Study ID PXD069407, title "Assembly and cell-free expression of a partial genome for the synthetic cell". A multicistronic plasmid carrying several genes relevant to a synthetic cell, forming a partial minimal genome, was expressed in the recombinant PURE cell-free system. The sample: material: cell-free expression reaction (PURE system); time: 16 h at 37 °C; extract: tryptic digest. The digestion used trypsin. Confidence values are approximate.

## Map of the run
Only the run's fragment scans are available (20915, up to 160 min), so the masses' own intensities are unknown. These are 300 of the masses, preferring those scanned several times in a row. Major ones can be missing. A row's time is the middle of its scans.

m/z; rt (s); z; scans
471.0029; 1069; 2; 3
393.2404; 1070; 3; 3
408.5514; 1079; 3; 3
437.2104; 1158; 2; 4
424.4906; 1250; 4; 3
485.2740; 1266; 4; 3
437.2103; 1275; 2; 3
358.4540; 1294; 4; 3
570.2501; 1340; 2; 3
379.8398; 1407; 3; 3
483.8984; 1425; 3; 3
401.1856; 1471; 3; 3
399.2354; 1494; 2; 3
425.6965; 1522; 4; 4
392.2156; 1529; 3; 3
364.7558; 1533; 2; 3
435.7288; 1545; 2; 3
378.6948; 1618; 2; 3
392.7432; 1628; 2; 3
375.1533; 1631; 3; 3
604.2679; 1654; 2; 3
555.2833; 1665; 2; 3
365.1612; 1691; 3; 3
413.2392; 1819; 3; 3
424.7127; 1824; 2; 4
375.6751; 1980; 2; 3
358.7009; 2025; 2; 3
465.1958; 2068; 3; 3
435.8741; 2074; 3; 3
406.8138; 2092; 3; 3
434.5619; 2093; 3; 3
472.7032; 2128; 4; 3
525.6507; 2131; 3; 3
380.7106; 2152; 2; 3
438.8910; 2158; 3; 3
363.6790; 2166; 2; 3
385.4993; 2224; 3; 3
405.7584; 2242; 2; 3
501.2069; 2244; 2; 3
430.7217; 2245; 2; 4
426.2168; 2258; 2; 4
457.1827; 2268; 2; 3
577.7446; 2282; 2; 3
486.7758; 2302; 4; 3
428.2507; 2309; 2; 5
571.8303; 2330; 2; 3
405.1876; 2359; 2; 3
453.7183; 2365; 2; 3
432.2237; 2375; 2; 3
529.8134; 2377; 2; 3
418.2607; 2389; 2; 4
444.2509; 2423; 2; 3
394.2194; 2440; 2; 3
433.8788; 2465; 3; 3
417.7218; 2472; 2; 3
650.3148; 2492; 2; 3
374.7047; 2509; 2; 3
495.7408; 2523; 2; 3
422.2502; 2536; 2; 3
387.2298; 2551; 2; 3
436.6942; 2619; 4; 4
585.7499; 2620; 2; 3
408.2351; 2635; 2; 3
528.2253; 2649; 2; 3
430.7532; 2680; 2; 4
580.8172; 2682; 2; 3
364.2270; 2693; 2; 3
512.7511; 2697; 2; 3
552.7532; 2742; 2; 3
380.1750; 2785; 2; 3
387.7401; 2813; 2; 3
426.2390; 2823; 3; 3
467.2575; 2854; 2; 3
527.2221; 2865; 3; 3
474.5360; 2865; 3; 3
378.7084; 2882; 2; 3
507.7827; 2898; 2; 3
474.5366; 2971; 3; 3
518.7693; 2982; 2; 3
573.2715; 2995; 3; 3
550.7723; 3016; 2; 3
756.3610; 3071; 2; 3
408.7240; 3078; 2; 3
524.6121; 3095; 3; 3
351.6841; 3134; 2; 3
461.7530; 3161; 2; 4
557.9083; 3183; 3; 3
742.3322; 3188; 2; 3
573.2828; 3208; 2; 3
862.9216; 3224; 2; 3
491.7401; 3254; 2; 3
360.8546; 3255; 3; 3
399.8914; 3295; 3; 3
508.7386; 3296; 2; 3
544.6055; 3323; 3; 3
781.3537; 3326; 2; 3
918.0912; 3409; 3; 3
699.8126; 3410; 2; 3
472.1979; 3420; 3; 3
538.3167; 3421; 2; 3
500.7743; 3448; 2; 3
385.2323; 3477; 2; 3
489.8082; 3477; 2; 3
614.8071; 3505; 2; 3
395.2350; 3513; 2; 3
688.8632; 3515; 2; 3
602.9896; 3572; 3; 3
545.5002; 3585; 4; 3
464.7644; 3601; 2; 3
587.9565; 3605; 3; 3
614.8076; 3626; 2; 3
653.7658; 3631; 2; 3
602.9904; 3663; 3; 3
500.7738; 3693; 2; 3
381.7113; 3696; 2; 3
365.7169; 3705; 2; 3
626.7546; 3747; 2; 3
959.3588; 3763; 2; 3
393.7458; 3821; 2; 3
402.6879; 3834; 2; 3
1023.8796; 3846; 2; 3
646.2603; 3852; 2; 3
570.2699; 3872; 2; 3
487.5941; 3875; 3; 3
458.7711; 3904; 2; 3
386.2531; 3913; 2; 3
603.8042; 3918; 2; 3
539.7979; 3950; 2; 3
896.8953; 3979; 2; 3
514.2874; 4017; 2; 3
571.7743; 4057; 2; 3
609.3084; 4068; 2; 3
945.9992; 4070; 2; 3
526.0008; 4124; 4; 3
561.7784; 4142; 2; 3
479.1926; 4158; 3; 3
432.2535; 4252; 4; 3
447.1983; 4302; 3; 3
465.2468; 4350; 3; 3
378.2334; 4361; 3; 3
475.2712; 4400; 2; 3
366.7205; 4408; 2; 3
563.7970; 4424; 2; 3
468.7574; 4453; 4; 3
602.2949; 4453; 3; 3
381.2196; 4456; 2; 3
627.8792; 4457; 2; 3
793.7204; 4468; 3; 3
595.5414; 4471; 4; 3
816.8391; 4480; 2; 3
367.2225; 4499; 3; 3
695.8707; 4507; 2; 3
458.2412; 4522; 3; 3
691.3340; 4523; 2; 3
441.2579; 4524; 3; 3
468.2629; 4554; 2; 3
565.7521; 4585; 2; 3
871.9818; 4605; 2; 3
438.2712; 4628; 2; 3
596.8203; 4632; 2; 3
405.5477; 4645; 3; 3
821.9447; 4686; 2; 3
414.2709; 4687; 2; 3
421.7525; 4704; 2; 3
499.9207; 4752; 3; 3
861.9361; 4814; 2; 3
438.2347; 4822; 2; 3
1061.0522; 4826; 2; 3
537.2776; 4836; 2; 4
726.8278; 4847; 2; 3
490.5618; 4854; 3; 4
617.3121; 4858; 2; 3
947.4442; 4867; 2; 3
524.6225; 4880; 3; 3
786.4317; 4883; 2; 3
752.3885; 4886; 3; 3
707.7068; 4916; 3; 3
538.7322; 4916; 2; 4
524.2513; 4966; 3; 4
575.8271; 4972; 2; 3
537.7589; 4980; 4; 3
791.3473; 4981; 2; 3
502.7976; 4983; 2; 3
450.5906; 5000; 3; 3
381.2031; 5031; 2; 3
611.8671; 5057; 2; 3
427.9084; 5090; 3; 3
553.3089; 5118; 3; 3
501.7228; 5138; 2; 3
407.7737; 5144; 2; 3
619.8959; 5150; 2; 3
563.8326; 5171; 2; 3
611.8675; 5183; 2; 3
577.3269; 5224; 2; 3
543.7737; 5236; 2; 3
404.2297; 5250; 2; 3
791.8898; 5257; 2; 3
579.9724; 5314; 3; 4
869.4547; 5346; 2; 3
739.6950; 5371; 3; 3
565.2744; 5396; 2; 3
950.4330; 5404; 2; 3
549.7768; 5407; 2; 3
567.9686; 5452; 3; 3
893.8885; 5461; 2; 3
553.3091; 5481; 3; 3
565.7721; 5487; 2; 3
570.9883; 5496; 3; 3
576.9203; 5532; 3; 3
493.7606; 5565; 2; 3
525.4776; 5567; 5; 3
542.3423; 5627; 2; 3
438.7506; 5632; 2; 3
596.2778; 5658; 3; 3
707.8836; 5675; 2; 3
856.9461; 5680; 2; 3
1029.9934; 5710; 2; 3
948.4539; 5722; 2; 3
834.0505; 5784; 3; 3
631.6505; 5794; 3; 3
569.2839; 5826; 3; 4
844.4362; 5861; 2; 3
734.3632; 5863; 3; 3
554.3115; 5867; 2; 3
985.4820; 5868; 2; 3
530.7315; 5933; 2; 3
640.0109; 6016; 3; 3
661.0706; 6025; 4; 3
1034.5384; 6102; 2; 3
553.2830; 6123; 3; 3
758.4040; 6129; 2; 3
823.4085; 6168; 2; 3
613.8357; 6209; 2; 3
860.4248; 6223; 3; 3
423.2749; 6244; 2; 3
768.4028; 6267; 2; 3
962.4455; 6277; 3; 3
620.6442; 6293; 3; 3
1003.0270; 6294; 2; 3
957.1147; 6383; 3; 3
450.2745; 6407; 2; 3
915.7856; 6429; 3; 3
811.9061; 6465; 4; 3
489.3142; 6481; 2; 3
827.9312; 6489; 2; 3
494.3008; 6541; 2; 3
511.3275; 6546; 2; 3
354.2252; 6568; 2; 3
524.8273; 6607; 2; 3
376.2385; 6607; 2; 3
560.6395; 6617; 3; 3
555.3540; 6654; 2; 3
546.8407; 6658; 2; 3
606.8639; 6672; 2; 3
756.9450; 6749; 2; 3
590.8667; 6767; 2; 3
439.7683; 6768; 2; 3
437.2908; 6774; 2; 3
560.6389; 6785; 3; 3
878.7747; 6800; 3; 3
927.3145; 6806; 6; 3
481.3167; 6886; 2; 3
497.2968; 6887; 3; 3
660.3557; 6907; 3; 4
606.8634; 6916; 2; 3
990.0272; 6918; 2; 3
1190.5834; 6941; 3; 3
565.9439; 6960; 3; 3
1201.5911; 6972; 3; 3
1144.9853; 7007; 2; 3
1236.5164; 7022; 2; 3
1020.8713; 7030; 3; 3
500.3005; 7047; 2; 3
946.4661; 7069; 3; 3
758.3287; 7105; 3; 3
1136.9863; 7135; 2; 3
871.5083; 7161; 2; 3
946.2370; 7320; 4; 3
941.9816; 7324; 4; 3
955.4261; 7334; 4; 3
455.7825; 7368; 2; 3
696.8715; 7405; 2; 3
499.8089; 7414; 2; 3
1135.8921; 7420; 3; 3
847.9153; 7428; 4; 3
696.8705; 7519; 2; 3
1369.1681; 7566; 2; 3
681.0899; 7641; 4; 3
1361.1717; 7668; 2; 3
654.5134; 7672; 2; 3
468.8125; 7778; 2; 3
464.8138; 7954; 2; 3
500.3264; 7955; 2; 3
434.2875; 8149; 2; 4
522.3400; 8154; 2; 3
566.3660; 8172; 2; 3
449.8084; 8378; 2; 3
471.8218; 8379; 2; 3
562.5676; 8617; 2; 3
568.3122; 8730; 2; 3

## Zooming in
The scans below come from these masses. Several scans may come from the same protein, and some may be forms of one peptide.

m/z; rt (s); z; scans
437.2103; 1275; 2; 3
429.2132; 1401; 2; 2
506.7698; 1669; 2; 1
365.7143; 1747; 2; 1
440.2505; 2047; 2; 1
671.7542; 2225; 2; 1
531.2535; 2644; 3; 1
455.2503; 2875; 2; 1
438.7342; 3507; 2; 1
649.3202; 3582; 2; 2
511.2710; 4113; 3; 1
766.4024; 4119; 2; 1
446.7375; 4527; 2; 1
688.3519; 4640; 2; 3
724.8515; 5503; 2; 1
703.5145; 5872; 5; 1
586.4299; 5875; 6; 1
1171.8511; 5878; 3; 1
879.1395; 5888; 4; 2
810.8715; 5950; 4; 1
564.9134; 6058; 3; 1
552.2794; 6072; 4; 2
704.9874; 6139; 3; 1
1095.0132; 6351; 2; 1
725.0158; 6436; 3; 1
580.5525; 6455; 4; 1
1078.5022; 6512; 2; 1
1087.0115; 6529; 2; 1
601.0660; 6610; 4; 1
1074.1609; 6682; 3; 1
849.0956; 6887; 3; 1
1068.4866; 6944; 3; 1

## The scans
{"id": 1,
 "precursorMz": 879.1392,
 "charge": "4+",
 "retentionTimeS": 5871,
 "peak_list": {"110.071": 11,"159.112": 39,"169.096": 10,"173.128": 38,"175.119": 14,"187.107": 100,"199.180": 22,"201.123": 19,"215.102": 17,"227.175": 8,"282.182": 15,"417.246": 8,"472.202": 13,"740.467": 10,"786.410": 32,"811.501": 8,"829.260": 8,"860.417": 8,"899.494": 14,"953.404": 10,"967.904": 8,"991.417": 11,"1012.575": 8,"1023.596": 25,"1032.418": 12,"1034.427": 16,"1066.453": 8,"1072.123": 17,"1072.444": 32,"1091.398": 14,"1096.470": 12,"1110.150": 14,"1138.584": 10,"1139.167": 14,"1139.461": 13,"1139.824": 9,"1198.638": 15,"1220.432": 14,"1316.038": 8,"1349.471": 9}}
Rank 1: VSILDENIAHDDKPGLYFHEEYVDMC[Glutathione]R (40%)
Labelled peaks: 187.107 -> b2 | 159.112 -> a2 | 173.128 -> int(SI-CO) | 199.180 -> int(IL-CO) | 201.123 -> int(SI) | 215.102 -> int(VD) | 1072.123 -> y24^3+ | 1034.427 -> y23^3+ | 282.182 -> b3-H2O | 1220.432 -> y7 | 175.119 -> y1 | 1091.398 -> y6 | 472.202 -> int(LDEN) | 1032.418 -> y14^2+ | 1096.470 -> y15^2+ | 110.071 -> imm(H) | 169.096 -> b2-H2O | 1349.471 -> y8 | 829.260 -> y4 | 227.175 -> int(IL)

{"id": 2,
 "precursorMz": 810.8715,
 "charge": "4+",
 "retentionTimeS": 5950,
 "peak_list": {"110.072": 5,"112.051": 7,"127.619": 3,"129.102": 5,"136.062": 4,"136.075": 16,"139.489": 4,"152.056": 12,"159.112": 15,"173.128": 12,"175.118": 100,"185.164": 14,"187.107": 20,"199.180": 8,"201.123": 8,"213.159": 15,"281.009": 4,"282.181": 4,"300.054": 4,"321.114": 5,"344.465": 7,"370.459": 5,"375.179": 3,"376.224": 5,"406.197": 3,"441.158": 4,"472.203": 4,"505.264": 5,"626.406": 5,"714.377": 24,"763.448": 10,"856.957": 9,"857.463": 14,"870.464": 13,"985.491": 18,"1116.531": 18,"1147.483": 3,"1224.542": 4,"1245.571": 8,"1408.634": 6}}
Rank 1: unknown

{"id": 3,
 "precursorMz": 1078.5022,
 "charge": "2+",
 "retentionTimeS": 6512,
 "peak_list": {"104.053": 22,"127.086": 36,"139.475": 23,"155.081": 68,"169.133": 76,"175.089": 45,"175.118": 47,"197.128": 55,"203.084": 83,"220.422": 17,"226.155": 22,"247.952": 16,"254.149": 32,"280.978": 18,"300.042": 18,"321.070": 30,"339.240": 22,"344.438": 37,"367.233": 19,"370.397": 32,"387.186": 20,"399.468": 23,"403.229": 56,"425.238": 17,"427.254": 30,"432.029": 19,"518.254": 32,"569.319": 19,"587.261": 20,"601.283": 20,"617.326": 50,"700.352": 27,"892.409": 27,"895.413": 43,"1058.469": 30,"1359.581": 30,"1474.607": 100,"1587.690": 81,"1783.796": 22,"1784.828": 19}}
Rank 1: MAIGPVIDN[Ammonia-loss]GFYYDVDLDR (70%)
Labelled peaks: 1474.607 -> y12 | 203.084 -> b2 | 1587.690 -> y13 | 169.133 -> int(PV-CO) | 155.081 -> int(GP) | 403.229 -> y3 | 197.128 -> int(PV) | 617.326 -> y5 | 175.118 -> y1 | 175.089 -> a2 | 895.413 -> y7 | 127.086 -> int(GP-CO) | 254.149 -> int(GPV) | 518.254 -> y4 | 1058.469 -> y8 | 1359.581 -> y11 | 892.409 -> y15^2+ | 104.053 -> imm(M) | 1783.796 -> y15 | 367.233 -> int(IGPV) | 425.238 -> int(PVID)

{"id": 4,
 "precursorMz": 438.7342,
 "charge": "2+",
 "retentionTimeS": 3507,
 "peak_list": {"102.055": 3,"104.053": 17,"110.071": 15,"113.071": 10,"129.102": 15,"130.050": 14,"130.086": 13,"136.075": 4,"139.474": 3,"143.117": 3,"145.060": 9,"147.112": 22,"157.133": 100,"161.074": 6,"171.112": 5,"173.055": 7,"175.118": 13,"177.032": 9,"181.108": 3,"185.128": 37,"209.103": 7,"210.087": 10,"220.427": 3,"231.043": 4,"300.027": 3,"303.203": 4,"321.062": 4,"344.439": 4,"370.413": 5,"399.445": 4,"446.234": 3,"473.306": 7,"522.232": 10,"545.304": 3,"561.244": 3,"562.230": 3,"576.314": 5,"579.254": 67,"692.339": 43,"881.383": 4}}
Rank 1: AILGSMER (99%)
Labelled peaks: 157.133 -> a2 | 579.254 -> y5 | 692.339 -> y6 | 185.128 -> b2 | 104.053 -> imm(M) | 175.118 -> y1 | 522.232 -> y4 | 145.060 -> int(GS) | 171.112 -> int(LG) | 102.055 -> imm(E) | 561.244 -> y5-H2O | 562.230 -> y5-NH3 | 143.117 -> int(LG-CO)

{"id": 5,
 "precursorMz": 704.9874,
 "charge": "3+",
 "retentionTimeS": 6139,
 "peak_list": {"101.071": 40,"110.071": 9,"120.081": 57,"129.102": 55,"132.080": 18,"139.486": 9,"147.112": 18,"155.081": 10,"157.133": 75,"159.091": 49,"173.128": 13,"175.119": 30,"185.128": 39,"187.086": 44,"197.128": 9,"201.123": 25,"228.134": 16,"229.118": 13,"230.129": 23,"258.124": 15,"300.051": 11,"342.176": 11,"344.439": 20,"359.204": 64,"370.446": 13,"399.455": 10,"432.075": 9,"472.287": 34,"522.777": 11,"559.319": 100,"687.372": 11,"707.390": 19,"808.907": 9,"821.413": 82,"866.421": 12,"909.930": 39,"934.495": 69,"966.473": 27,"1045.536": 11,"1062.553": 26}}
Rank 1: AWQC[Glutathione]GTVQLDFSLPSR (80%)
Labelled peaks: 559.319 -> y5 | 821.413 -> y7 | 934.495 -> y8 | 359.204 -> y3 | 120.081 -> imm(F) | 159.091 -> imm(W) | 101.071 -> imm(Q) | 472.287 -> y4 | 175.119 -> y1 | 1062.553 -> y9 | 201.123 -> int(TV) | 230.129 -> a2 | 228.134 -> y4-NH3^2+ | 258.124 -> b2 | 229.118 -> int(LD) | 173.128 -> int(TV-CO) | 342.176 -> y3-NH3 | 1045.536 -> y9-NH3 | 522.777 -> y9-H2O^2+

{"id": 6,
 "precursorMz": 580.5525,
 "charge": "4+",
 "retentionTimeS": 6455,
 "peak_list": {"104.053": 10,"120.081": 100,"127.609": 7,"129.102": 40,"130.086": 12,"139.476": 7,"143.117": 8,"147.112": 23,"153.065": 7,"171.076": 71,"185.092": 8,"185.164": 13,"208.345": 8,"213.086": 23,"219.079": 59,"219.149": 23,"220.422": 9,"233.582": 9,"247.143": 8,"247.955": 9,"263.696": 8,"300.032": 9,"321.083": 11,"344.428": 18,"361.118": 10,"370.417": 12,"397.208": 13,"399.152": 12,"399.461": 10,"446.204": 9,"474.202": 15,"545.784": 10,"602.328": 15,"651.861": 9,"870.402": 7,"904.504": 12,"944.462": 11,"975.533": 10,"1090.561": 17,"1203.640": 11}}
Rank 1: DMGGLPDALFVIDAGHEHIAIK (40%)
Labelled peaks: 120.081 -> imm(F) | 219.079 -> a2 | 129.102 -> y1-H2O | 219.149 -> int(FV-CO) | 213.086 -> int(PD) | 147.112 -> y1 | 1090.561 -> y10 | 474.202 -> b5 | 602.328 -> y11^2+ | 397.208 -> int(LPDA) | 130.086 -> y1-NH3 | 904.504 -> y8 | 1203.640 -> y11 | 361.118 -> b4 | 975.533 -> y9 | 104.053 -> imm(M) | 545.784 -> y10^2+ | 446.204 -> a5 | 651.861 -> y12^2+ | 247.143 -> int(FV) | 185.092 -> int(PD-CO) | 870.402 -> b9

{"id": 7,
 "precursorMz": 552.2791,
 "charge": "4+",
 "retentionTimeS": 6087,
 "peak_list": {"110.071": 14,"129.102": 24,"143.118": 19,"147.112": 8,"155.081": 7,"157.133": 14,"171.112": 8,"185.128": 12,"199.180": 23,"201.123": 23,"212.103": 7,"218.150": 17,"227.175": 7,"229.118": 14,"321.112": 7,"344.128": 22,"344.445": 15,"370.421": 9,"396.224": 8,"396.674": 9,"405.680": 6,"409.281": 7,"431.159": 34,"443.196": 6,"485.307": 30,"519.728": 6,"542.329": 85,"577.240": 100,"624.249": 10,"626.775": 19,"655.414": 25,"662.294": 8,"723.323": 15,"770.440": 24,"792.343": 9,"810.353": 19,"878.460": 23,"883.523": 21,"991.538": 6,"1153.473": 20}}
Rank 1: HYDHAVSPMDVALDIGPGLAK (99%)
Labelled peaks: 577.240 -> b10^2+ | 542.329 -> y6 | 431.159 -> int(SPMD) | 485.307 -> y5 | 655.414 -> y7 | 770.440 -> y8 | 129.102 -> y1-H2O | 201.123 -> y2-NH3 | 344.128 -> int(PMD) | 883.523 -> y9 | 1153.473 -> b10 | 626.775 -> b11^2+ | 143.118 -> int(AV-CO) | 810.353 -> b7 | 218.150 -> y2 | 723.323 -> b6 | 110.071 -> imm(H) | 157.133 -> int(AL-CO) | 229.118 -> int(LD) | 185.128 -> int(AL) | 624.249 -> b5 | 792.343 -> b7-H2O | 396.674 -> b7-H2O^2+ | 662.294 -> b12^2+ | 147.112 -> y1 | 171.112 -> int(AV) | 155.081 -> int(GP) | 212.103 -> int(GPG) | 519.728 -> b9^2+ | 405.680 -> b7^2+ | 443.196 -> int(PMDV)

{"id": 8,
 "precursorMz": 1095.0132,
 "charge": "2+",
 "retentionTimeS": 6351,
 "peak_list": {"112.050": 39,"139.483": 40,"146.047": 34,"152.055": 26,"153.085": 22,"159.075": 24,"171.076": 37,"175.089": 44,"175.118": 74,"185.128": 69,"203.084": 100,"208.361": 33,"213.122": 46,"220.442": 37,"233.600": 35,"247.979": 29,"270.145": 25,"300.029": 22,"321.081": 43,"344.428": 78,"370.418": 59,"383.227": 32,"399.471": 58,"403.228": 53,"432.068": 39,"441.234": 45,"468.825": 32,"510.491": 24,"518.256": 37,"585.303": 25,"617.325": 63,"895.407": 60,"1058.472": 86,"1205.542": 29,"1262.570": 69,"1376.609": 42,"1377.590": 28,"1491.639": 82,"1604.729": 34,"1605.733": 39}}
Rank 1: M[Oxidation]AIGPVIDNGFYYDVDLDR (90%); MAIGP[Oxidation]VIDNGFYYDVDLDR (5%)
The site of the modification is ambiguous.
Labelled peaks for the leading candidate: 1058.472 -> y8 | 1491.639 -> y12 | 175.118 -> y1 | 1262.570 -> y10 | 617.325 -> y5 | 895.407 -> y7 | 403.228 -> y3 | 1376.609 -> y11 | 1605.733 -> y13 13C | 518.256 -> y4 | 1604.729 -> y13 | 1205.542 -> y9 | 585.303 -> b6

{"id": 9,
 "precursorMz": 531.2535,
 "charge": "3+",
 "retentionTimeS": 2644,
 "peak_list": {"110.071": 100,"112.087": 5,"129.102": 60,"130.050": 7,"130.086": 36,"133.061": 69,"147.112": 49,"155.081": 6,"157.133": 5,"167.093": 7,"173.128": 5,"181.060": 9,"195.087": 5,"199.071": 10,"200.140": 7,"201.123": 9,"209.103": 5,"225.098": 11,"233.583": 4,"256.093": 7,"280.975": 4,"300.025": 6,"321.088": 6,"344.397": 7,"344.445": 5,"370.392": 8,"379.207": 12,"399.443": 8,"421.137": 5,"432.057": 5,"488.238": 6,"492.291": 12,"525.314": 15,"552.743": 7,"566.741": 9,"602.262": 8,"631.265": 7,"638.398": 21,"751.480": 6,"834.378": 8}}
Rank 1: HSC[Glutathione]AHLLGHAIK (85%)
Labelled peaks: 110.071 -> imm(H) | 129.102 -> y1-H2O | 147.112 -> y1 | 130.086 -> y1-NH3 | 638.398 -> y6 | 525.314 -> y5 | 379.207 -> int(LGHA) | 225.098 -> b2 | 631.265 -> b9^2+ | 167.093 -> int(GH-CO) | 751.480 -> y7 | 209.103 -> int(AH) | 421.137 -> b5^2+ | 195.087 -> int(GH)

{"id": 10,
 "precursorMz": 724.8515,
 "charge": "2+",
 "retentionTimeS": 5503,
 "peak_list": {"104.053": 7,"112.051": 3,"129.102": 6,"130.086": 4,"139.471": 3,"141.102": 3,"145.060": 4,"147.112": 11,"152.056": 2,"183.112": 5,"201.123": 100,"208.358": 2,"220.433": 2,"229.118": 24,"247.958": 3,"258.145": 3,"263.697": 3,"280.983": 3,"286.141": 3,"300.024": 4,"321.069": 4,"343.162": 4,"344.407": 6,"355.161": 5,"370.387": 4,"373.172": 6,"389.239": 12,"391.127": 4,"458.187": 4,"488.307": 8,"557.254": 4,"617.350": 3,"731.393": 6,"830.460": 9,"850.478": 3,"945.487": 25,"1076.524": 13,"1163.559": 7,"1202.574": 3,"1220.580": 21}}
Rank 1: DLGSMDVNEVIEK (99%)
Labelled peaks: 201.123 -> a2 | 945.487 -> y8 | 229.118 -> b2 | 1220.580 -> y11 | 1076.524 -> y9 | 389.239 -> y3 | 147.112 -> y1 | 830.460 -> y7 | 488.307 -> y4 | 104.053 -> imm(M) | 1163.559 -> y10 | 129.102 -> y1-H2O | 373.172 -> b4 | 731.393 -> y6 | 355.161 -> b4-H2O | 391.127 -> int(GSMD) | 145.060 -> int(GS) | 458.187 -> int(DVNE) | 130.086 -> y1-NH3 | 343.162 -> int(VNE) | 286.141 -> b3 | 617.350 -> y5 | 1202.574 -> y11-H2O | 258.145 -> a3

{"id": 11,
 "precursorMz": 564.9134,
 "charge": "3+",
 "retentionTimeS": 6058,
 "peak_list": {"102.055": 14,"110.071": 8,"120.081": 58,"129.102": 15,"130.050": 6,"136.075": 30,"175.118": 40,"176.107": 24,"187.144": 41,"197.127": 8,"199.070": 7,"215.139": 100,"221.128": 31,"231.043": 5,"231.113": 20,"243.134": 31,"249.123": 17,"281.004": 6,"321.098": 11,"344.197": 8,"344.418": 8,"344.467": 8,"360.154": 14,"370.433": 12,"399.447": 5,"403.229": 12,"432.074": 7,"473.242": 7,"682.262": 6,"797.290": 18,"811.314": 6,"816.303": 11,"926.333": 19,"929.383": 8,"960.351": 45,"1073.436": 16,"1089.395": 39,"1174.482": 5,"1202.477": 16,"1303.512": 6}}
Rank 1: IEFTLYDC[Glutathione]LDR (90%)
Labelled peaks: 215.139 -> a2 | 120.081 -> imm(F) | 175.118 -> y1 | 1089.395 -> y6 | 221.128 -> int(FT-CO) | 243.134 -> b2 | 136.075 -> imm(Y) | 231.113 -> int(FT-H2O) | 926.333 -> y5 | 249.123 -> int(FT) | 1202.477 -> y7 | 102.055 -> imm(E) | 403.229 -> y3 | 473.242 -> b4-H2O | 811.314 -> y4 | 1303.512 -> y8

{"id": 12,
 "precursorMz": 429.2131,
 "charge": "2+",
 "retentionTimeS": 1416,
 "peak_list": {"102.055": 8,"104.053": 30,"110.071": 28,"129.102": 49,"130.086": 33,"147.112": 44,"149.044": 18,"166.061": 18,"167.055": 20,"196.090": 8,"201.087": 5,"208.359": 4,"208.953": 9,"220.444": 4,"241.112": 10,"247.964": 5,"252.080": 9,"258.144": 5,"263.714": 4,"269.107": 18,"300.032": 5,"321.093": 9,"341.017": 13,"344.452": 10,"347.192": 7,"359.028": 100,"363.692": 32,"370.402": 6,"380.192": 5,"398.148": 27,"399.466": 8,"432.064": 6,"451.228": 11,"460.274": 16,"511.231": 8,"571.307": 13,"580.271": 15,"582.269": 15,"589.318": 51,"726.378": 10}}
Rank 1: MHELAEK (99%)
Labelled peaks: 589.318 -> y5 | 129.102 -> y1-H2O | 147.112 -> y1 | 130.086 -> y1-NH3 | 363.692 -> y6^2+ | 104.053 -> imm(M) | 110.071 -> imm(H) | 398.148 -> b3 | 269.107 -> b2 | 460.274 -> y4 | 582.269 -> b5 | 571.307 -> y5-H2O | 451.228 -> int(HELA) | 726.378 -> y6 | 241.112 -> a2 | 511.231 -> b4 | 102.055 -> imm(E) | 347.192 -> y3 | 380.192 -> int(HEL) | 258.144 -> y2-H2O | 201.087 -> int(AE)

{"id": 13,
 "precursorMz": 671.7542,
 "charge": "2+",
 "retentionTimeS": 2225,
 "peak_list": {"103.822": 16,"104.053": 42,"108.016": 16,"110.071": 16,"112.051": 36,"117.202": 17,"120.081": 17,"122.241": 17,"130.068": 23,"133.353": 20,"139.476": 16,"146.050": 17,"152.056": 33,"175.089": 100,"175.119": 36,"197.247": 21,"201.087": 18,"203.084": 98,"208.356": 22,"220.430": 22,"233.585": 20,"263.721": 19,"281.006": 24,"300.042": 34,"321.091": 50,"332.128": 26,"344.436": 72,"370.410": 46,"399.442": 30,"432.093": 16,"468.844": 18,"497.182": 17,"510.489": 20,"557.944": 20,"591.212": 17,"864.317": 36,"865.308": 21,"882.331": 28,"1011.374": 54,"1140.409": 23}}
Rank 1: MAEFGSC[Glutathione]HR (85%)
Labelled peaks: 175.089 -> a2 | 203.084 -> b2 | 1011.374 -> y6 | 104.053 -> imm(M) | 175.119 -> y1 | 864.317 -> y5 | 332.128 -> b3 | 1140.409 -> y7 | 120.081 -> imm(F) | 497.182 -> y6-H2O^2+ | 110.071 -> imm(H)

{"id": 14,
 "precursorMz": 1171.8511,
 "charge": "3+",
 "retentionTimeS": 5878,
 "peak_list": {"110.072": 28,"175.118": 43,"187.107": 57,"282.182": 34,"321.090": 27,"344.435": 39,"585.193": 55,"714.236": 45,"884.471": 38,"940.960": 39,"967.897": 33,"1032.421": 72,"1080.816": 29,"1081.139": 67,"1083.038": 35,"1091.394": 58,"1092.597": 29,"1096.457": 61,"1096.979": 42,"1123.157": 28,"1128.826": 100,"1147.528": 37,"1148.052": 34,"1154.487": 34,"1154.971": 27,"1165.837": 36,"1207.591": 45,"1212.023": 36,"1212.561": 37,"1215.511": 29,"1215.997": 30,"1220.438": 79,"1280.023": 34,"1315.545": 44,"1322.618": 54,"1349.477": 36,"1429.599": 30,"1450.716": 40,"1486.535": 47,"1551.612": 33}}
Rank 1: VSILDENIAHDDKPGLYFHEEYVDMC[Glutathione]R (90%)
Labelled peaks: 1220.438 -> y7 | 1032.421 -> y14^2+ | 1096.457 -> y15^2+ | 1091.394 -> y6 | 187.107 -> b2 | 1322.618 -> b12 | 1486.535 -> y9 | 1207.591 -> b11 | 714.236 -> y3 | 1315.545 -> y19^2+ | 175.118 -> y1 | 1450.716 -> b13 | 940.960 -> b17^2+ | 884.471 -> b8 | 1349.477 -> y8 | 1165.837 -> p-H2O^3+ | 1083.038 -> b19^2+ | 1280.023 -> y18^2+ | 282.182 -> b3-H2O | 110.072 -> imm(H)

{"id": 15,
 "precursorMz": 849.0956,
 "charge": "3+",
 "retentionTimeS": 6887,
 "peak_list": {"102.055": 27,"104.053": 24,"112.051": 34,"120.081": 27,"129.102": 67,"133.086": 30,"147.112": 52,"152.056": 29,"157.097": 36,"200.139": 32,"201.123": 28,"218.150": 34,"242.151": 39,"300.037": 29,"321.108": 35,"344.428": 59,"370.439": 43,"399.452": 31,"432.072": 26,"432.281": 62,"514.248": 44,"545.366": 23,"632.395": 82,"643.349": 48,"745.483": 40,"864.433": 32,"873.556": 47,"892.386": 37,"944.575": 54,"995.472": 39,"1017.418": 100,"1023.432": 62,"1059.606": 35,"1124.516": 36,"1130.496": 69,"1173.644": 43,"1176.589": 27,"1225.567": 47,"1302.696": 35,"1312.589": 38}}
Rank 1: VN[Deamidated]GELVDACDLIENDAQLSIITAK (95%)
Labelled peaks: 1017.418 -> b10 | 632.395 -> y6 | 1130.496 -> b11 | 129.102 -> y1-H2O | 432.281 -> y4 | 944.575 -> y9 | 147.112 -> y1 | 1225.567 -> b12-H2O | 514.248 -> b5 | 1173.644 -> y11 | 745.483 -> y7 | 242.151 -> int(QL) | 1059.606 -> y10 | 1302.696 -> y12 | 218.150 -> y2 | 200.139 -> y2-H2O | 201.123 -> y2-NH3 | 102.055 -> imm(E) | 545.366 -> y5

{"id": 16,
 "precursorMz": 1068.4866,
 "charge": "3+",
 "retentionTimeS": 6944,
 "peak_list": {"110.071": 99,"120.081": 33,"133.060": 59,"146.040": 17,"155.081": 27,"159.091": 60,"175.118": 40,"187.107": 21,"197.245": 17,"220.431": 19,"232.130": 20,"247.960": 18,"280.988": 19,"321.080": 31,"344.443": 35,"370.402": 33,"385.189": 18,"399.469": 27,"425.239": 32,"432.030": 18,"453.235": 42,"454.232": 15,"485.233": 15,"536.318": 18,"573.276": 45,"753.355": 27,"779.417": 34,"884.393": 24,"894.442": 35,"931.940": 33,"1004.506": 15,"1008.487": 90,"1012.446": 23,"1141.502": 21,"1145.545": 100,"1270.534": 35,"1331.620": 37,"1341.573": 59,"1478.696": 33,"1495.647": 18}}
Rank 1: [Gln->pyro-Glu]-QLDLYHMQEEAPGMVFWHNDGWTIFR (99%)
Labelled peaks: 1145.545 -> y9 | 110.071 -> imm(H) | 1008.487 -> y8 | 159.091 -> imm(W) | 1341.573 -> b11 | 573.276 -> y9^2+ | 453.235 -> b4 | 175.118 -> y1 | 1331.620 -> y10 | 1270.534 -> b10 | 894.442 -> y7 | 779.417 -> y6 | 120.081 -> imm(F) | 931.940 -> y15^2+ | 1478.696 -> y11 | 425.239 -> a4 | 155.081 -> int(PG) | 753.355 -> b6 | 884.393 -> b7 | 1012.446 -> b8 | 1141.502 -> b9 | 1495.647 -> b13 | 385.189 -> int(PGMV) | 536.318 -> y4

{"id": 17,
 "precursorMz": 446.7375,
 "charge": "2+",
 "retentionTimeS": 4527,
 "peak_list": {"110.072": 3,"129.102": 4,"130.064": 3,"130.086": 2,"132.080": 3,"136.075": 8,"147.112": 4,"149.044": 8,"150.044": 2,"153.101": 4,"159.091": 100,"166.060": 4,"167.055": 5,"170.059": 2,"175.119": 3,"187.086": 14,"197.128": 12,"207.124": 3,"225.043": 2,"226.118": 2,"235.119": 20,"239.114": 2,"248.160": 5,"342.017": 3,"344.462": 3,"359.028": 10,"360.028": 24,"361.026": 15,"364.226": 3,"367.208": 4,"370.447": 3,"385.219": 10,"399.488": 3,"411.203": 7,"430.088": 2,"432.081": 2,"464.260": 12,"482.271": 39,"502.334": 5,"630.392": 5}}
Rank 1: [Gln->pyro-Glu]-QLWPHTK (99%)
Labelled peaks: 159.091 -> imm(W) | 482.271 -> y4 | 235.119 -> int(PH) | 464.260 -> y4-H2O | 197.128 -> a2 | 385.219 -> y3 | 411.203 -> b3 | 248.160 -> y2 | 129.102 -> y1-H2O | 367.208 -> y3-H2O | 147.112 -> y1 | 207.124 -> int(PH-CO) | 110.072 -> imm(H) | 130.086 -> y1-NH3 | 239.114 -> int(HT)

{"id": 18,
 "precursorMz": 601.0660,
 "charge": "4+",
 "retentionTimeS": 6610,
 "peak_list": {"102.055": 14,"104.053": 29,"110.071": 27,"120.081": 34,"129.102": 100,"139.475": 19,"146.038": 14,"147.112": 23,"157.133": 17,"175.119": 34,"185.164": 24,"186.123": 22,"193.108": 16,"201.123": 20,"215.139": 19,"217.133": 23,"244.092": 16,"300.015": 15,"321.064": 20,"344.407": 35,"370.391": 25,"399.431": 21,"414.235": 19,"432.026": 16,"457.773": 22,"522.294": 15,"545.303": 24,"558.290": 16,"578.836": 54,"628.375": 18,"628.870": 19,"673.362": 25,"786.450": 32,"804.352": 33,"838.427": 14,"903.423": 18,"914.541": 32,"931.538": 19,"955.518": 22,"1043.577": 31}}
Rank 1: GKDLGSMDVNEVIEKLQQEIR (99%)
Labelled peaks: 578.836 -> y9^2+ | 175.119 -> y1 | 804.352 -> b8 | 786.450 -> y6 | 914.541 -> y7 | 1043.577 -> y8 | 104.053 -> imm(M) | 673.362 -> y5 | 545.303 -> y4 | 457.773 -> y7^2+ | 186.123 -> b2 | 414.235 -> b4 | 628.375 -> y10^2+ | 903.423 -> b9 | 244.092 -> int(NE) | 558.290 -> b6 | 522.294 -> y8^2+ | 102.055 -> imm(E)

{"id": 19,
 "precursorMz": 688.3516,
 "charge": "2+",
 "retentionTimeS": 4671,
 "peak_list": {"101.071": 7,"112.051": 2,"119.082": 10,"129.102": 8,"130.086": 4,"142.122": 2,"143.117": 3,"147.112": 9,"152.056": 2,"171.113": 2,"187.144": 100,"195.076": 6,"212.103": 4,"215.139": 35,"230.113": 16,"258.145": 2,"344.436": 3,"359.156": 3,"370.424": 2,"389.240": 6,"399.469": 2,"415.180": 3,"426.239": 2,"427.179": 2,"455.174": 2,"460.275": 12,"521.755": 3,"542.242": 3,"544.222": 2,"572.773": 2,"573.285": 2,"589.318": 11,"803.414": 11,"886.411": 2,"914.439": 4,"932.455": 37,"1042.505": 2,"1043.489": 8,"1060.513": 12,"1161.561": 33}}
Rank 1: TLTQEDVEALEK (99%)
Labelled peaks: 187.144 -> a2 | 932.455 -> y8 | 215.139 -> b2 | 1161.561 -> y10 | 230.113 -> int(TQ) | 1060.513 -> y9 | 460.275 -> y4 | 589.318 -> y5 | 803.414 -> y7 | 147.112 -> y1 | 1043.489 -> y9-NH3 | 129.102 -> y1-H2O | 101.071 -> imm(Q) | 389.240 -> y3 | 212.103 -> int(TQ-H2O) | 914.439 -> y8-H2O | 130.086 -> y1-NH3 | 359.156 -> int(TQE) | 521.755 -> y9-H2O^2+ | 415.180 -> int(DVEA) | 573.285 -> b5 | 258.145 -> y2-H2O | 572.773 -> y10-NH3^2+ | 1042.505 -> y9-H2O

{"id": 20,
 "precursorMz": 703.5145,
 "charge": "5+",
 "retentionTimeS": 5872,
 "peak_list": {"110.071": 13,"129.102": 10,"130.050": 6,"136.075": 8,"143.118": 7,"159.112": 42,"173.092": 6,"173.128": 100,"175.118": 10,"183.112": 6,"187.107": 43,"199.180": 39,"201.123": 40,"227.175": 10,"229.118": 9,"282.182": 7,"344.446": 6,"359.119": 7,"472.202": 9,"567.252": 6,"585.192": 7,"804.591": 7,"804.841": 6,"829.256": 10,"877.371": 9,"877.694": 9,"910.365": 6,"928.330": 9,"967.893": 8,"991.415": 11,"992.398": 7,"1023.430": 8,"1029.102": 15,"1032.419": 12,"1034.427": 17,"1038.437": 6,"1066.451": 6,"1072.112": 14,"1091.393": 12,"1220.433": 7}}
Rank 1: VSILDENIAHDDKPGLYFHEEYVDMC[Glutathione]R (35%)
Labelled peaks: 187.107 -> b2 | 159.112 -> a2 | 1034.427 -> y23^3+ | 1072.112 -> y24^3+ | 110.071 -> imm(H) | 1032.419 -> y14^2+ | 1091.393 -> y6 | 829.256 -> y4 | 175.118 -> y1 | 877.371 -> y19^3+ | 928.330 -> y5 | 472.202 -> int(LDEN) | 136.075 -> imm(Y) | 1220.433 -> y7 | 359.119 -> int(DEN) | 282.182 -> b3-H2O

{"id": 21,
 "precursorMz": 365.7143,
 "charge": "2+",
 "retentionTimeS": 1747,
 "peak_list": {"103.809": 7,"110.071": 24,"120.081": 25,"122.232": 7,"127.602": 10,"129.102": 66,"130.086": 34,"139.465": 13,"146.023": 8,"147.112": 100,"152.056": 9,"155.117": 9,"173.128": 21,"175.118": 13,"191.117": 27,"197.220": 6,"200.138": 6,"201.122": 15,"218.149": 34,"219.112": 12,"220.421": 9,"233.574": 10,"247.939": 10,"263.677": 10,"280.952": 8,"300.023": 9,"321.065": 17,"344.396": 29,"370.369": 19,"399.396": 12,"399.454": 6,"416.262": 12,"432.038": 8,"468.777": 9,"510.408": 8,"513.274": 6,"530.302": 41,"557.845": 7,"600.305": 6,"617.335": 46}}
Rank 1: LSNAGIR (98%)
Labelled peaks: 617.335 -> y6 | 530.302 -> y5 | 173.128 -> a2 | 201.122 -> b2 | 175.118 -> y1 | 416.262 -> y4 | 600.305 -> y6-NH3 | 513.274 -> y5-NH3

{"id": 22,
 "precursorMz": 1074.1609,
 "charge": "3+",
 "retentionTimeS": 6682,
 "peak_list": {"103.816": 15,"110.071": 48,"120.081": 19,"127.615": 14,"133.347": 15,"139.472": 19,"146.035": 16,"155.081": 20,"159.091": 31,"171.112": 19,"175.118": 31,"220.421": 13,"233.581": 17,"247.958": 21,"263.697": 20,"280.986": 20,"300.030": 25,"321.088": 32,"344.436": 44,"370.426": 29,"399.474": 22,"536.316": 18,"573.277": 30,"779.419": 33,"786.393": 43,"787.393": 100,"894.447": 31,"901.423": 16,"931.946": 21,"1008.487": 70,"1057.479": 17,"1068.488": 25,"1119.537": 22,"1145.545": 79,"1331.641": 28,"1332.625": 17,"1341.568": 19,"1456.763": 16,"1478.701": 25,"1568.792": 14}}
Against scan 16, the neutral mass is about 17.02 Da heavier. Recurring here: that scan's y6, y7, y8, y9, y9^2+, y10, y11 and y15^2+. Shifted by that mass: scan 16's b7 to 901.423.
Rank 1: QLDLYHMQEEAPGMVFWHNDGWTIFR (90%)
Labelled peaks: 1145.545 -> y9 | 1008.487 -> y8 | 110.071 -> imm(H) | 779.419 -> y6 | 894.447 -> y7 | 159.091 -> imm(W) | 175.118 -> y1 | 573.277 -> y9^2+ | 1331.641 -> y10 | 1478.701 -> y11 | 1068.488 -> p-NH3^3+ | 931.946 -> y15^2+ | 155.081 -> int(PG) | 1341.568 -> b11-NH3 | 120.081 -> imm(F) | 536.316 -> y4 | 901.423 -> b7

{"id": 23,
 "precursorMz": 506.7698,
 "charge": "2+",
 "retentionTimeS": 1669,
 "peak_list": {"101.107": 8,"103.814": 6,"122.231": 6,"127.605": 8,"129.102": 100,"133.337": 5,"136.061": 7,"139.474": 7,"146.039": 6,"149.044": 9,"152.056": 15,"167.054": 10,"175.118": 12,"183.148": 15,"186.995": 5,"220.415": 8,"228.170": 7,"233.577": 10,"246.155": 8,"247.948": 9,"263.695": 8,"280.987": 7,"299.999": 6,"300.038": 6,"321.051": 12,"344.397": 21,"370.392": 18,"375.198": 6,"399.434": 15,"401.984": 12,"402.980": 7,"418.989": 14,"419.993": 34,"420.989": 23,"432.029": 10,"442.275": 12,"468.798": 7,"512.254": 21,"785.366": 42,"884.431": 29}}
Rank 1: KVSWHEAR (99%)
Labelled peaks: 785.366 -> y6 | 884.431 -> y7 | 512.254 -> y4 | 175.118 -> y1 | 246.155 -> y2 | 101.107 -> a1 | 228.170 -> b2 | 375.198 -> y3

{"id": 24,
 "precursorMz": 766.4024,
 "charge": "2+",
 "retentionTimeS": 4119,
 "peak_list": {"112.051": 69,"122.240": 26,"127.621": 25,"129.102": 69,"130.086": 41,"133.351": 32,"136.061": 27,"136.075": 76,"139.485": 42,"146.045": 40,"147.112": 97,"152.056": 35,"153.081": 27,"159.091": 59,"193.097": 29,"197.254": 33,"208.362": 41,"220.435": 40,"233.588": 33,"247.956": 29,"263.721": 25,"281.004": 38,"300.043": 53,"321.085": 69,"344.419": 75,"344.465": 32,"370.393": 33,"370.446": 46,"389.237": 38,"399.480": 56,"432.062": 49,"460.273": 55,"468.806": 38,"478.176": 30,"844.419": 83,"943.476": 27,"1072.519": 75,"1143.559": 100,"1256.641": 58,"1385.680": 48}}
Compared with scan 19, the neutral mass is about 156.10 Da heavier. Shared peaks include scan 19's y1, y3 and y4.
Rank 1: RTLTQEDVEALEK (99%)
Labelled peaks: 1143.559 -> b10 | 147.112 -> y1 | 1072.519 -> b9 | 129.102 -> y1-H2O | 1256.641 -> b11 | 460.273 -> y4 | 1385.680 -> b12 | 130.086 -> y1-NH3 | 389.237 -> y3 | 943.476 -> b8

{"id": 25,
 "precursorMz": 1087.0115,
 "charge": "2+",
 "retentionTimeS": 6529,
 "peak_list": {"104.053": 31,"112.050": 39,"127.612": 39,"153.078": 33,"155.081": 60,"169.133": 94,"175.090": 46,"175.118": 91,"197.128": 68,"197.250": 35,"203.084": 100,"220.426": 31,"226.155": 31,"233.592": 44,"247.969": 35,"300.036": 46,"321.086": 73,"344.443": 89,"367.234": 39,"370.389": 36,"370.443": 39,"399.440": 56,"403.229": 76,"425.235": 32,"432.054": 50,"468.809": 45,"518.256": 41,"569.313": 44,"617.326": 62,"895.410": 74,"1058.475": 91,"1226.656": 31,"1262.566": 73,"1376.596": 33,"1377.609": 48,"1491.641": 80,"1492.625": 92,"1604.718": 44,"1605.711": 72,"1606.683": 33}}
Relative to scan 8, the neutral mass is about 16.00 Da lighter. The peaks in common include scan 8's y4, y5, y7, y8, y10, y11, y12 and y13. Shifted by that mass: that scan's b6 to 569.313.
Rank 1: MAIGPVIDNGFYYDVDLDR (90%)
Labelled peaks: 203.084 -> b2 | 169.133 -> int(PV-CO) | 1058.475 -> y8 | 175.118 -> y1 | 1491.641 -> y12 | 403.229 -> y3 | 895.410 -> y7 | 1262.566 -> y10 | 1605.711 -> y13 13C | 197.128 -> int(PV) | 617.326 -> y5 | 155.081 -> int(GP) | 1377.609 -> y11 13C | 175.090 -> a2 | 1604.718 -> y13 | 569.313 -> b6 | 518.256 -> y4 | 367.234 -> int(IGPV) | 1376.596 -> y11 | 425.235 -> int(PVID) | 104.053 -> imm(M)

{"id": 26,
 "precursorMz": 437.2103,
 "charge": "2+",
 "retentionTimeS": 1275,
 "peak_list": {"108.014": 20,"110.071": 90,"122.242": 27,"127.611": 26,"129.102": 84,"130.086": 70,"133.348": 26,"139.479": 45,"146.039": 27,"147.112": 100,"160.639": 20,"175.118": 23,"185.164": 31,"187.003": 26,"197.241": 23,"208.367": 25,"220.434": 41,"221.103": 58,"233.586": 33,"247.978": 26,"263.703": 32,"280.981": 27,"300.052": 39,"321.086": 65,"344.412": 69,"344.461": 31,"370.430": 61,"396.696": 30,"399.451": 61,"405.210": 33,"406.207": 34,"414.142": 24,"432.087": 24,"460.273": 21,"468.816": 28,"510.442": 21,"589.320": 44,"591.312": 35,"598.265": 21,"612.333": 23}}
Relative to scan 12, the neutral mass is about 15.99 Da heavier. Shared peaks include that scan's y1, y4 and y5. Moved by the same mass: scan 12's b3 to 414.142, b5 to 598.265.
Rank 1: M[Oxidation]HELAEK (99%)
Labelled peaks: 147.112 -> y1 | 110.071 -> imm(H) | 129.102 -> y1-H2O | 130.086 -> y1-NH3 | 221.103 -> b2-CH4SO | 589.320 -> y5 | 405.210 -> p-CH4SO^2+ | 414.142 -> b3 | 598.265 -> b5 | 460.273 -> y4

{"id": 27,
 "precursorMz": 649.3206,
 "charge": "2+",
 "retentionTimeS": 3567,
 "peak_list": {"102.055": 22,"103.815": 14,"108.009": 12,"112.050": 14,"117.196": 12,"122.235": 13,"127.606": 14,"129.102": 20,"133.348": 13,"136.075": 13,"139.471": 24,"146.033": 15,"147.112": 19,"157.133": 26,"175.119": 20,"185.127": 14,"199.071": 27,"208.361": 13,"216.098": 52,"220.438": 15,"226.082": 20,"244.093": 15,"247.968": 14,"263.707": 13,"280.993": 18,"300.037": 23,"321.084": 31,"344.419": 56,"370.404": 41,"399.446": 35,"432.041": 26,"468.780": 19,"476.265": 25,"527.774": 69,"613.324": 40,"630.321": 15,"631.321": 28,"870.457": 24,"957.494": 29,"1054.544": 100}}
Rank 1: NEPSGSLHGLMR (99%)
Labelled peaks: 1054.544 -> y10 | 527.774 -> y10^2+ | 216.098 -> a2 | 613.324 -> y5 | 957.494 -> y9 | 476.265 -> y4 | 870.457 -> y8 | 102.055 -> imm(E) | 175.119 -> y1 | 226.082 -> b2-H2O | 244.093 -> b2

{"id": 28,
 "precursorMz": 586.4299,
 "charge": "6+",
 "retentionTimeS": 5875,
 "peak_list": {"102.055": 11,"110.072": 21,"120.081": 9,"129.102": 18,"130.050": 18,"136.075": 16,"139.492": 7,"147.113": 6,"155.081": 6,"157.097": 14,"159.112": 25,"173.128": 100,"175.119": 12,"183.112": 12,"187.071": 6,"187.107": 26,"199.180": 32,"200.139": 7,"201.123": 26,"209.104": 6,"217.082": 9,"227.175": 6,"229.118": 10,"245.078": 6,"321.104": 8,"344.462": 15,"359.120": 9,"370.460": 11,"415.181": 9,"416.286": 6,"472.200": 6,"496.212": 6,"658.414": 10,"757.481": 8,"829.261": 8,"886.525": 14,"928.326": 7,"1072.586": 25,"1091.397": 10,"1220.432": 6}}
Rank 1: VSILDENIAHDDKPGLYFHEEYVDMC[Glutathione]R (40%)
Labelled peaks: 187.107 -> b2 | 159.112 -> a2 | 110.072 -> imm(H) | 136.075 -> imm(Y) | 175.119 -> y1 | 102.055 -> imm(E) | 1091.397 -> y6 | 359.120 -> int(DEN) | 120.081 -> imm(F) | 829.261 -> y4 | 928.326 -> y5 | 1220.432 -> y7 | 472.200 -> int(LDEN) | 496.212 -> int(HDDK)

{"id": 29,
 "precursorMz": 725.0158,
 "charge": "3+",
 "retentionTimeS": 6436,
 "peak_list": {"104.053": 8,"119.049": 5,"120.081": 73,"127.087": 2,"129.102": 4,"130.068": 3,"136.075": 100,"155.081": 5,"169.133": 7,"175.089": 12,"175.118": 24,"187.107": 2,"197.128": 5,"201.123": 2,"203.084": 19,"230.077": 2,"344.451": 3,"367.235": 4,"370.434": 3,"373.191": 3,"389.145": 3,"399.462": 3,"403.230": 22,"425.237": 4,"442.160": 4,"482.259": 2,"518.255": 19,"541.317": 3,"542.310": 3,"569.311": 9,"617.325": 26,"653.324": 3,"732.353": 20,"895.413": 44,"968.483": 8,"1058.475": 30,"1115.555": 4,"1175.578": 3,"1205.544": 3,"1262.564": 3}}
The same neutral mass as scan 25, at another charge, but 2 min earlier. Recurring here: scan 25's b6, y1, y3, y4, y5, y7, y8 and y10.
Rank 1: MAIGPVIDNGFYYDVDLDR (99%)
Labelled peaks: 136.075 -> imm(Y) | 120.081 -> imm(F) | 895.413 -> y7 | 1058.475 -> y8 | 617.325 -> y5 | 175.118 -> y1 | 403.230 -> y3 | 732.353 -> y6 | 203.084 -> b2 | 518.255 -> y4 | 175.089 -> a2 | 569.311 -> b6 | 968.483 -> b10 | 104.053 -> imm(M) | 169.133 -> int(PV-CO) | 197.128 -> int(PV) | 155.081 -> int(GP) | 425.237 -> int(PVID) | 1115.555 -> b11 | 367.235 -> int(IGPV) | 442.160 -> int(YYD) | 541.317 -> a6 | 1205.544 -> y9 | 1262.564 -> y10 | 373.191 -> b4 | 230.077 -> int(DN) | 127.087 -> int(GP-CO)

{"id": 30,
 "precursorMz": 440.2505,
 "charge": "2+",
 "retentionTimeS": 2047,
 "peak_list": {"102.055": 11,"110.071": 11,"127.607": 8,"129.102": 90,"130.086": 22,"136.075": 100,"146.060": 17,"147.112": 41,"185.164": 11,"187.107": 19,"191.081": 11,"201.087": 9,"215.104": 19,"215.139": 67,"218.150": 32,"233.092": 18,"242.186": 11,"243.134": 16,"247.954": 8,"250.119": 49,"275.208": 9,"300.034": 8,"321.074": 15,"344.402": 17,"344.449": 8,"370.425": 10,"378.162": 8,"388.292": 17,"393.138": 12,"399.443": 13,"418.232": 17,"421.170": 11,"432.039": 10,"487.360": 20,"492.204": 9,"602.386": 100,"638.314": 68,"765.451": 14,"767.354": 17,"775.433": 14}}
Rank 1: NYDVIKK (99%)
Labelled peaks: 136.075 -> imm(Y) | 602.386 -> y5 | 129.102 -> y1-H2O | 250.119 -> a2 | 147.112 -> y1 | 130.086 -> y1-NH3 | 487.360 -> y4 | 187.107 -> int(DV-CO) | 215.104 -> int(DV) | 388.292 -> y3 | 765.451 -> y6 | 393.138 -> b3 | 242.186 -> int(IK) | 275.208 -> y2 | 492.204 -> b4

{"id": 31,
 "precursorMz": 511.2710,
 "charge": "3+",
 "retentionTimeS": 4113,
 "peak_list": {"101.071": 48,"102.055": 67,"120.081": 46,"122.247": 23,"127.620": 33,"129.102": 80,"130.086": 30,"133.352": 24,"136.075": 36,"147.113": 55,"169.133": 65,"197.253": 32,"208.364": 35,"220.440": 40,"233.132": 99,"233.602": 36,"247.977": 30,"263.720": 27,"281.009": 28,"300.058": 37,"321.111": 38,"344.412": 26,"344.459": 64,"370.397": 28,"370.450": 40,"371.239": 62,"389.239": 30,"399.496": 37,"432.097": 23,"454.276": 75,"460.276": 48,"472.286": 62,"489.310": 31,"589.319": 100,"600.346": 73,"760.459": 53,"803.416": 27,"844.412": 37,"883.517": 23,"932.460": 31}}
The same neutral mass as scan 24, in a different charge state and at about the same time. The peaks in common include that scan's y1, y3 and y4.
Rank 1: RTLTQEDVEALEK (99%)
Labelled peaks: 589.319 -> y5 | 129.102 -> y1-H2O | 454.276 -> b4-H2O | 600.346 -> b5 | 102.055 -> imm(E) | 472.286 -> b4 | 371.239 -> b3 | 147.113 -> y1 | 460.276 -> y4 | 101.071 -> imm(Q) | 844.412 -> b7 | 932.460 -> y8 | 130.086 -> y1-NH3 | 389.239 -> y3 | 803.416 -> y7

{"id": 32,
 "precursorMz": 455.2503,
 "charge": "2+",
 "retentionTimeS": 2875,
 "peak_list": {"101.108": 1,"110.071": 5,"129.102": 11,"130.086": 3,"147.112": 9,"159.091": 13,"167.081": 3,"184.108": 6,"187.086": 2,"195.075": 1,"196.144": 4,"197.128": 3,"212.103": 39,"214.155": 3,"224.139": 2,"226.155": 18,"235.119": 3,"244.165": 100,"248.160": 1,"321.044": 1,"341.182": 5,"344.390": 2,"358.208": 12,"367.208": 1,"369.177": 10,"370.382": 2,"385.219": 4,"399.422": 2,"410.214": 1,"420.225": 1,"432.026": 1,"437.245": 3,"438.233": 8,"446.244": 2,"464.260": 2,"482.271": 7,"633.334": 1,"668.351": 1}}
Relative to scan 17, the neutral mass is about 17.03 Da heavier. Shared peaks include that scan's y1, y2, y3 and y4.
Rank 1: QLWPHTK (99%)
Labelled peaks: 159.091 -> imm(W) | 129.102 -> y1-H2O | 147.112 -> y1 | 482.271 -> y4 | 110.071 -> imm(H) | 385.219 -> y3 | 214.155 -> a2 | 130.086 -> y1-NH3 | 224.139 -> b2-H2O | 446.244 -> p-H2O^2+ | 464.260 -> y4-H2O | 367.208 -> y3-H2O | 668.351 -> y5 | 248.160 -> y2 | 410.214 -> b3-H2O | 101.108 -> imm(K)

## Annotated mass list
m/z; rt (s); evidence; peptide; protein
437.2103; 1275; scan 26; M[Oxidation]HELAEK; thrS
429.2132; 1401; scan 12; MHELAEK; thrS
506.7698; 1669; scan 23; KVSWHEAR; thrS
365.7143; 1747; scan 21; LSNAGIR; thrS
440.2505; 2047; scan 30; NYDVIKK; thrS
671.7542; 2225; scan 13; MAEFGSC[Glutathione]HR; thrS
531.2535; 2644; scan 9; HSC[Glutathione]AHLLGHAIK; thrS
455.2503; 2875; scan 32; QLWPHTK; thrS
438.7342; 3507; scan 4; AILGSMER; thrS
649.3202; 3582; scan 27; NEPSGSLHGLMR; thrS
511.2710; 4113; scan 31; RTLTQEDVEALEK; thrS
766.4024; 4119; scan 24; RTLTQEDVEALEK; thrS
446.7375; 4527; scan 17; [Gln->pyro-Glu]-QLWPHTK; thrS
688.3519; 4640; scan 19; TLTQEDVEALEK; thrS
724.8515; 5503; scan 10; DLGSMDVNEVIEK; thrS
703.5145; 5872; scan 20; VSILDENIAHDDKPGLYFHEEYVDMC[Glutathione]R (only a guess); thrS, if the peptide is right
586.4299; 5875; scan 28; VSILDENIAHDDKPGLYFHEEYVDMC[Glutathione]R (only a guess); thrS, if the peptide is right
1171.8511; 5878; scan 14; VSILDENIAHDDKPGLYFHEEYVDMC[Glutathione]R; thrS
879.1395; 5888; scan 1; VSILDENIAHDDKPGLYFHEEYVDMC[Glutathione]R (only a guess); thrS, if the peptide is right
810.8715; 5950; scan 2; no label; -
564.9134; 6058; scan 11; IEFTLYDC[Glutathione]LDR; thrS
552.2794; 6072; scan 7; HYDHAVSPMDVALDIGPGLAK; thrS
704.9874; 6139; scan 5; AWQC[Glutathione]GTVQLDFSLPSR (uncertain); thrS, if the peptide is right
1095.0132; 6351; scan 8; M[Oxidation]AIGPVIDNGFYYDVDLDR (site uncertain); thrS
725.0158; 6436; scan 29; MAIGPVIDNGFYYDVDLDR; thrS
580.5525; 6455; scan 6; DMGGLPDALFVIDAGHEHIAIK (only a guess); -
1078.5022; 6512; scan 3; MAIGPVIDN[Ammonia-loss]GFYYDVDLDR (uncertain); thrS, if the peptide is right
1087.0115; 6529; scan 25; MAIGPVIDNGFYYDVDLDR; thrS
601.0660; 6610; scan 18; GKDLGSMDVNEVIEKLQQEIR; thrS
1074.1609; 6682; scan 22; QLDLYHMQEEAPGMVFWHNDGWTIFR; thrS
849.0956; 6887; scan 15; VN[Deamidated]GELVDACDLIENDAQLSIITAK; thrS
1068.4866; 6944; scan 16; [Gln->pyro-Glu]-QLDLYHMQEEAPGMVFWHNDGWTIFR; thrS

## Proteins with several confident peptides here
- Scans 4, 7, 8, 9, 10, 11, 12, 13, 14, 15, 16, 17, 18, 19, 21, 22, 23, 24, 25, 26, 27, 29, 30, 31 and 32: 19 peptides of Threonine--tRNA ligase (thrS, Q8XE27, Escherichia coli). These scans cover residues 13-33, 40-63, 73-122, 124-145, 157-183, 250-275, 355-375, 466-476, 513-520, 562-568 and 613-633 of its 642 residues. Scans 1, 3, 5, 20 and 28 may belong here too.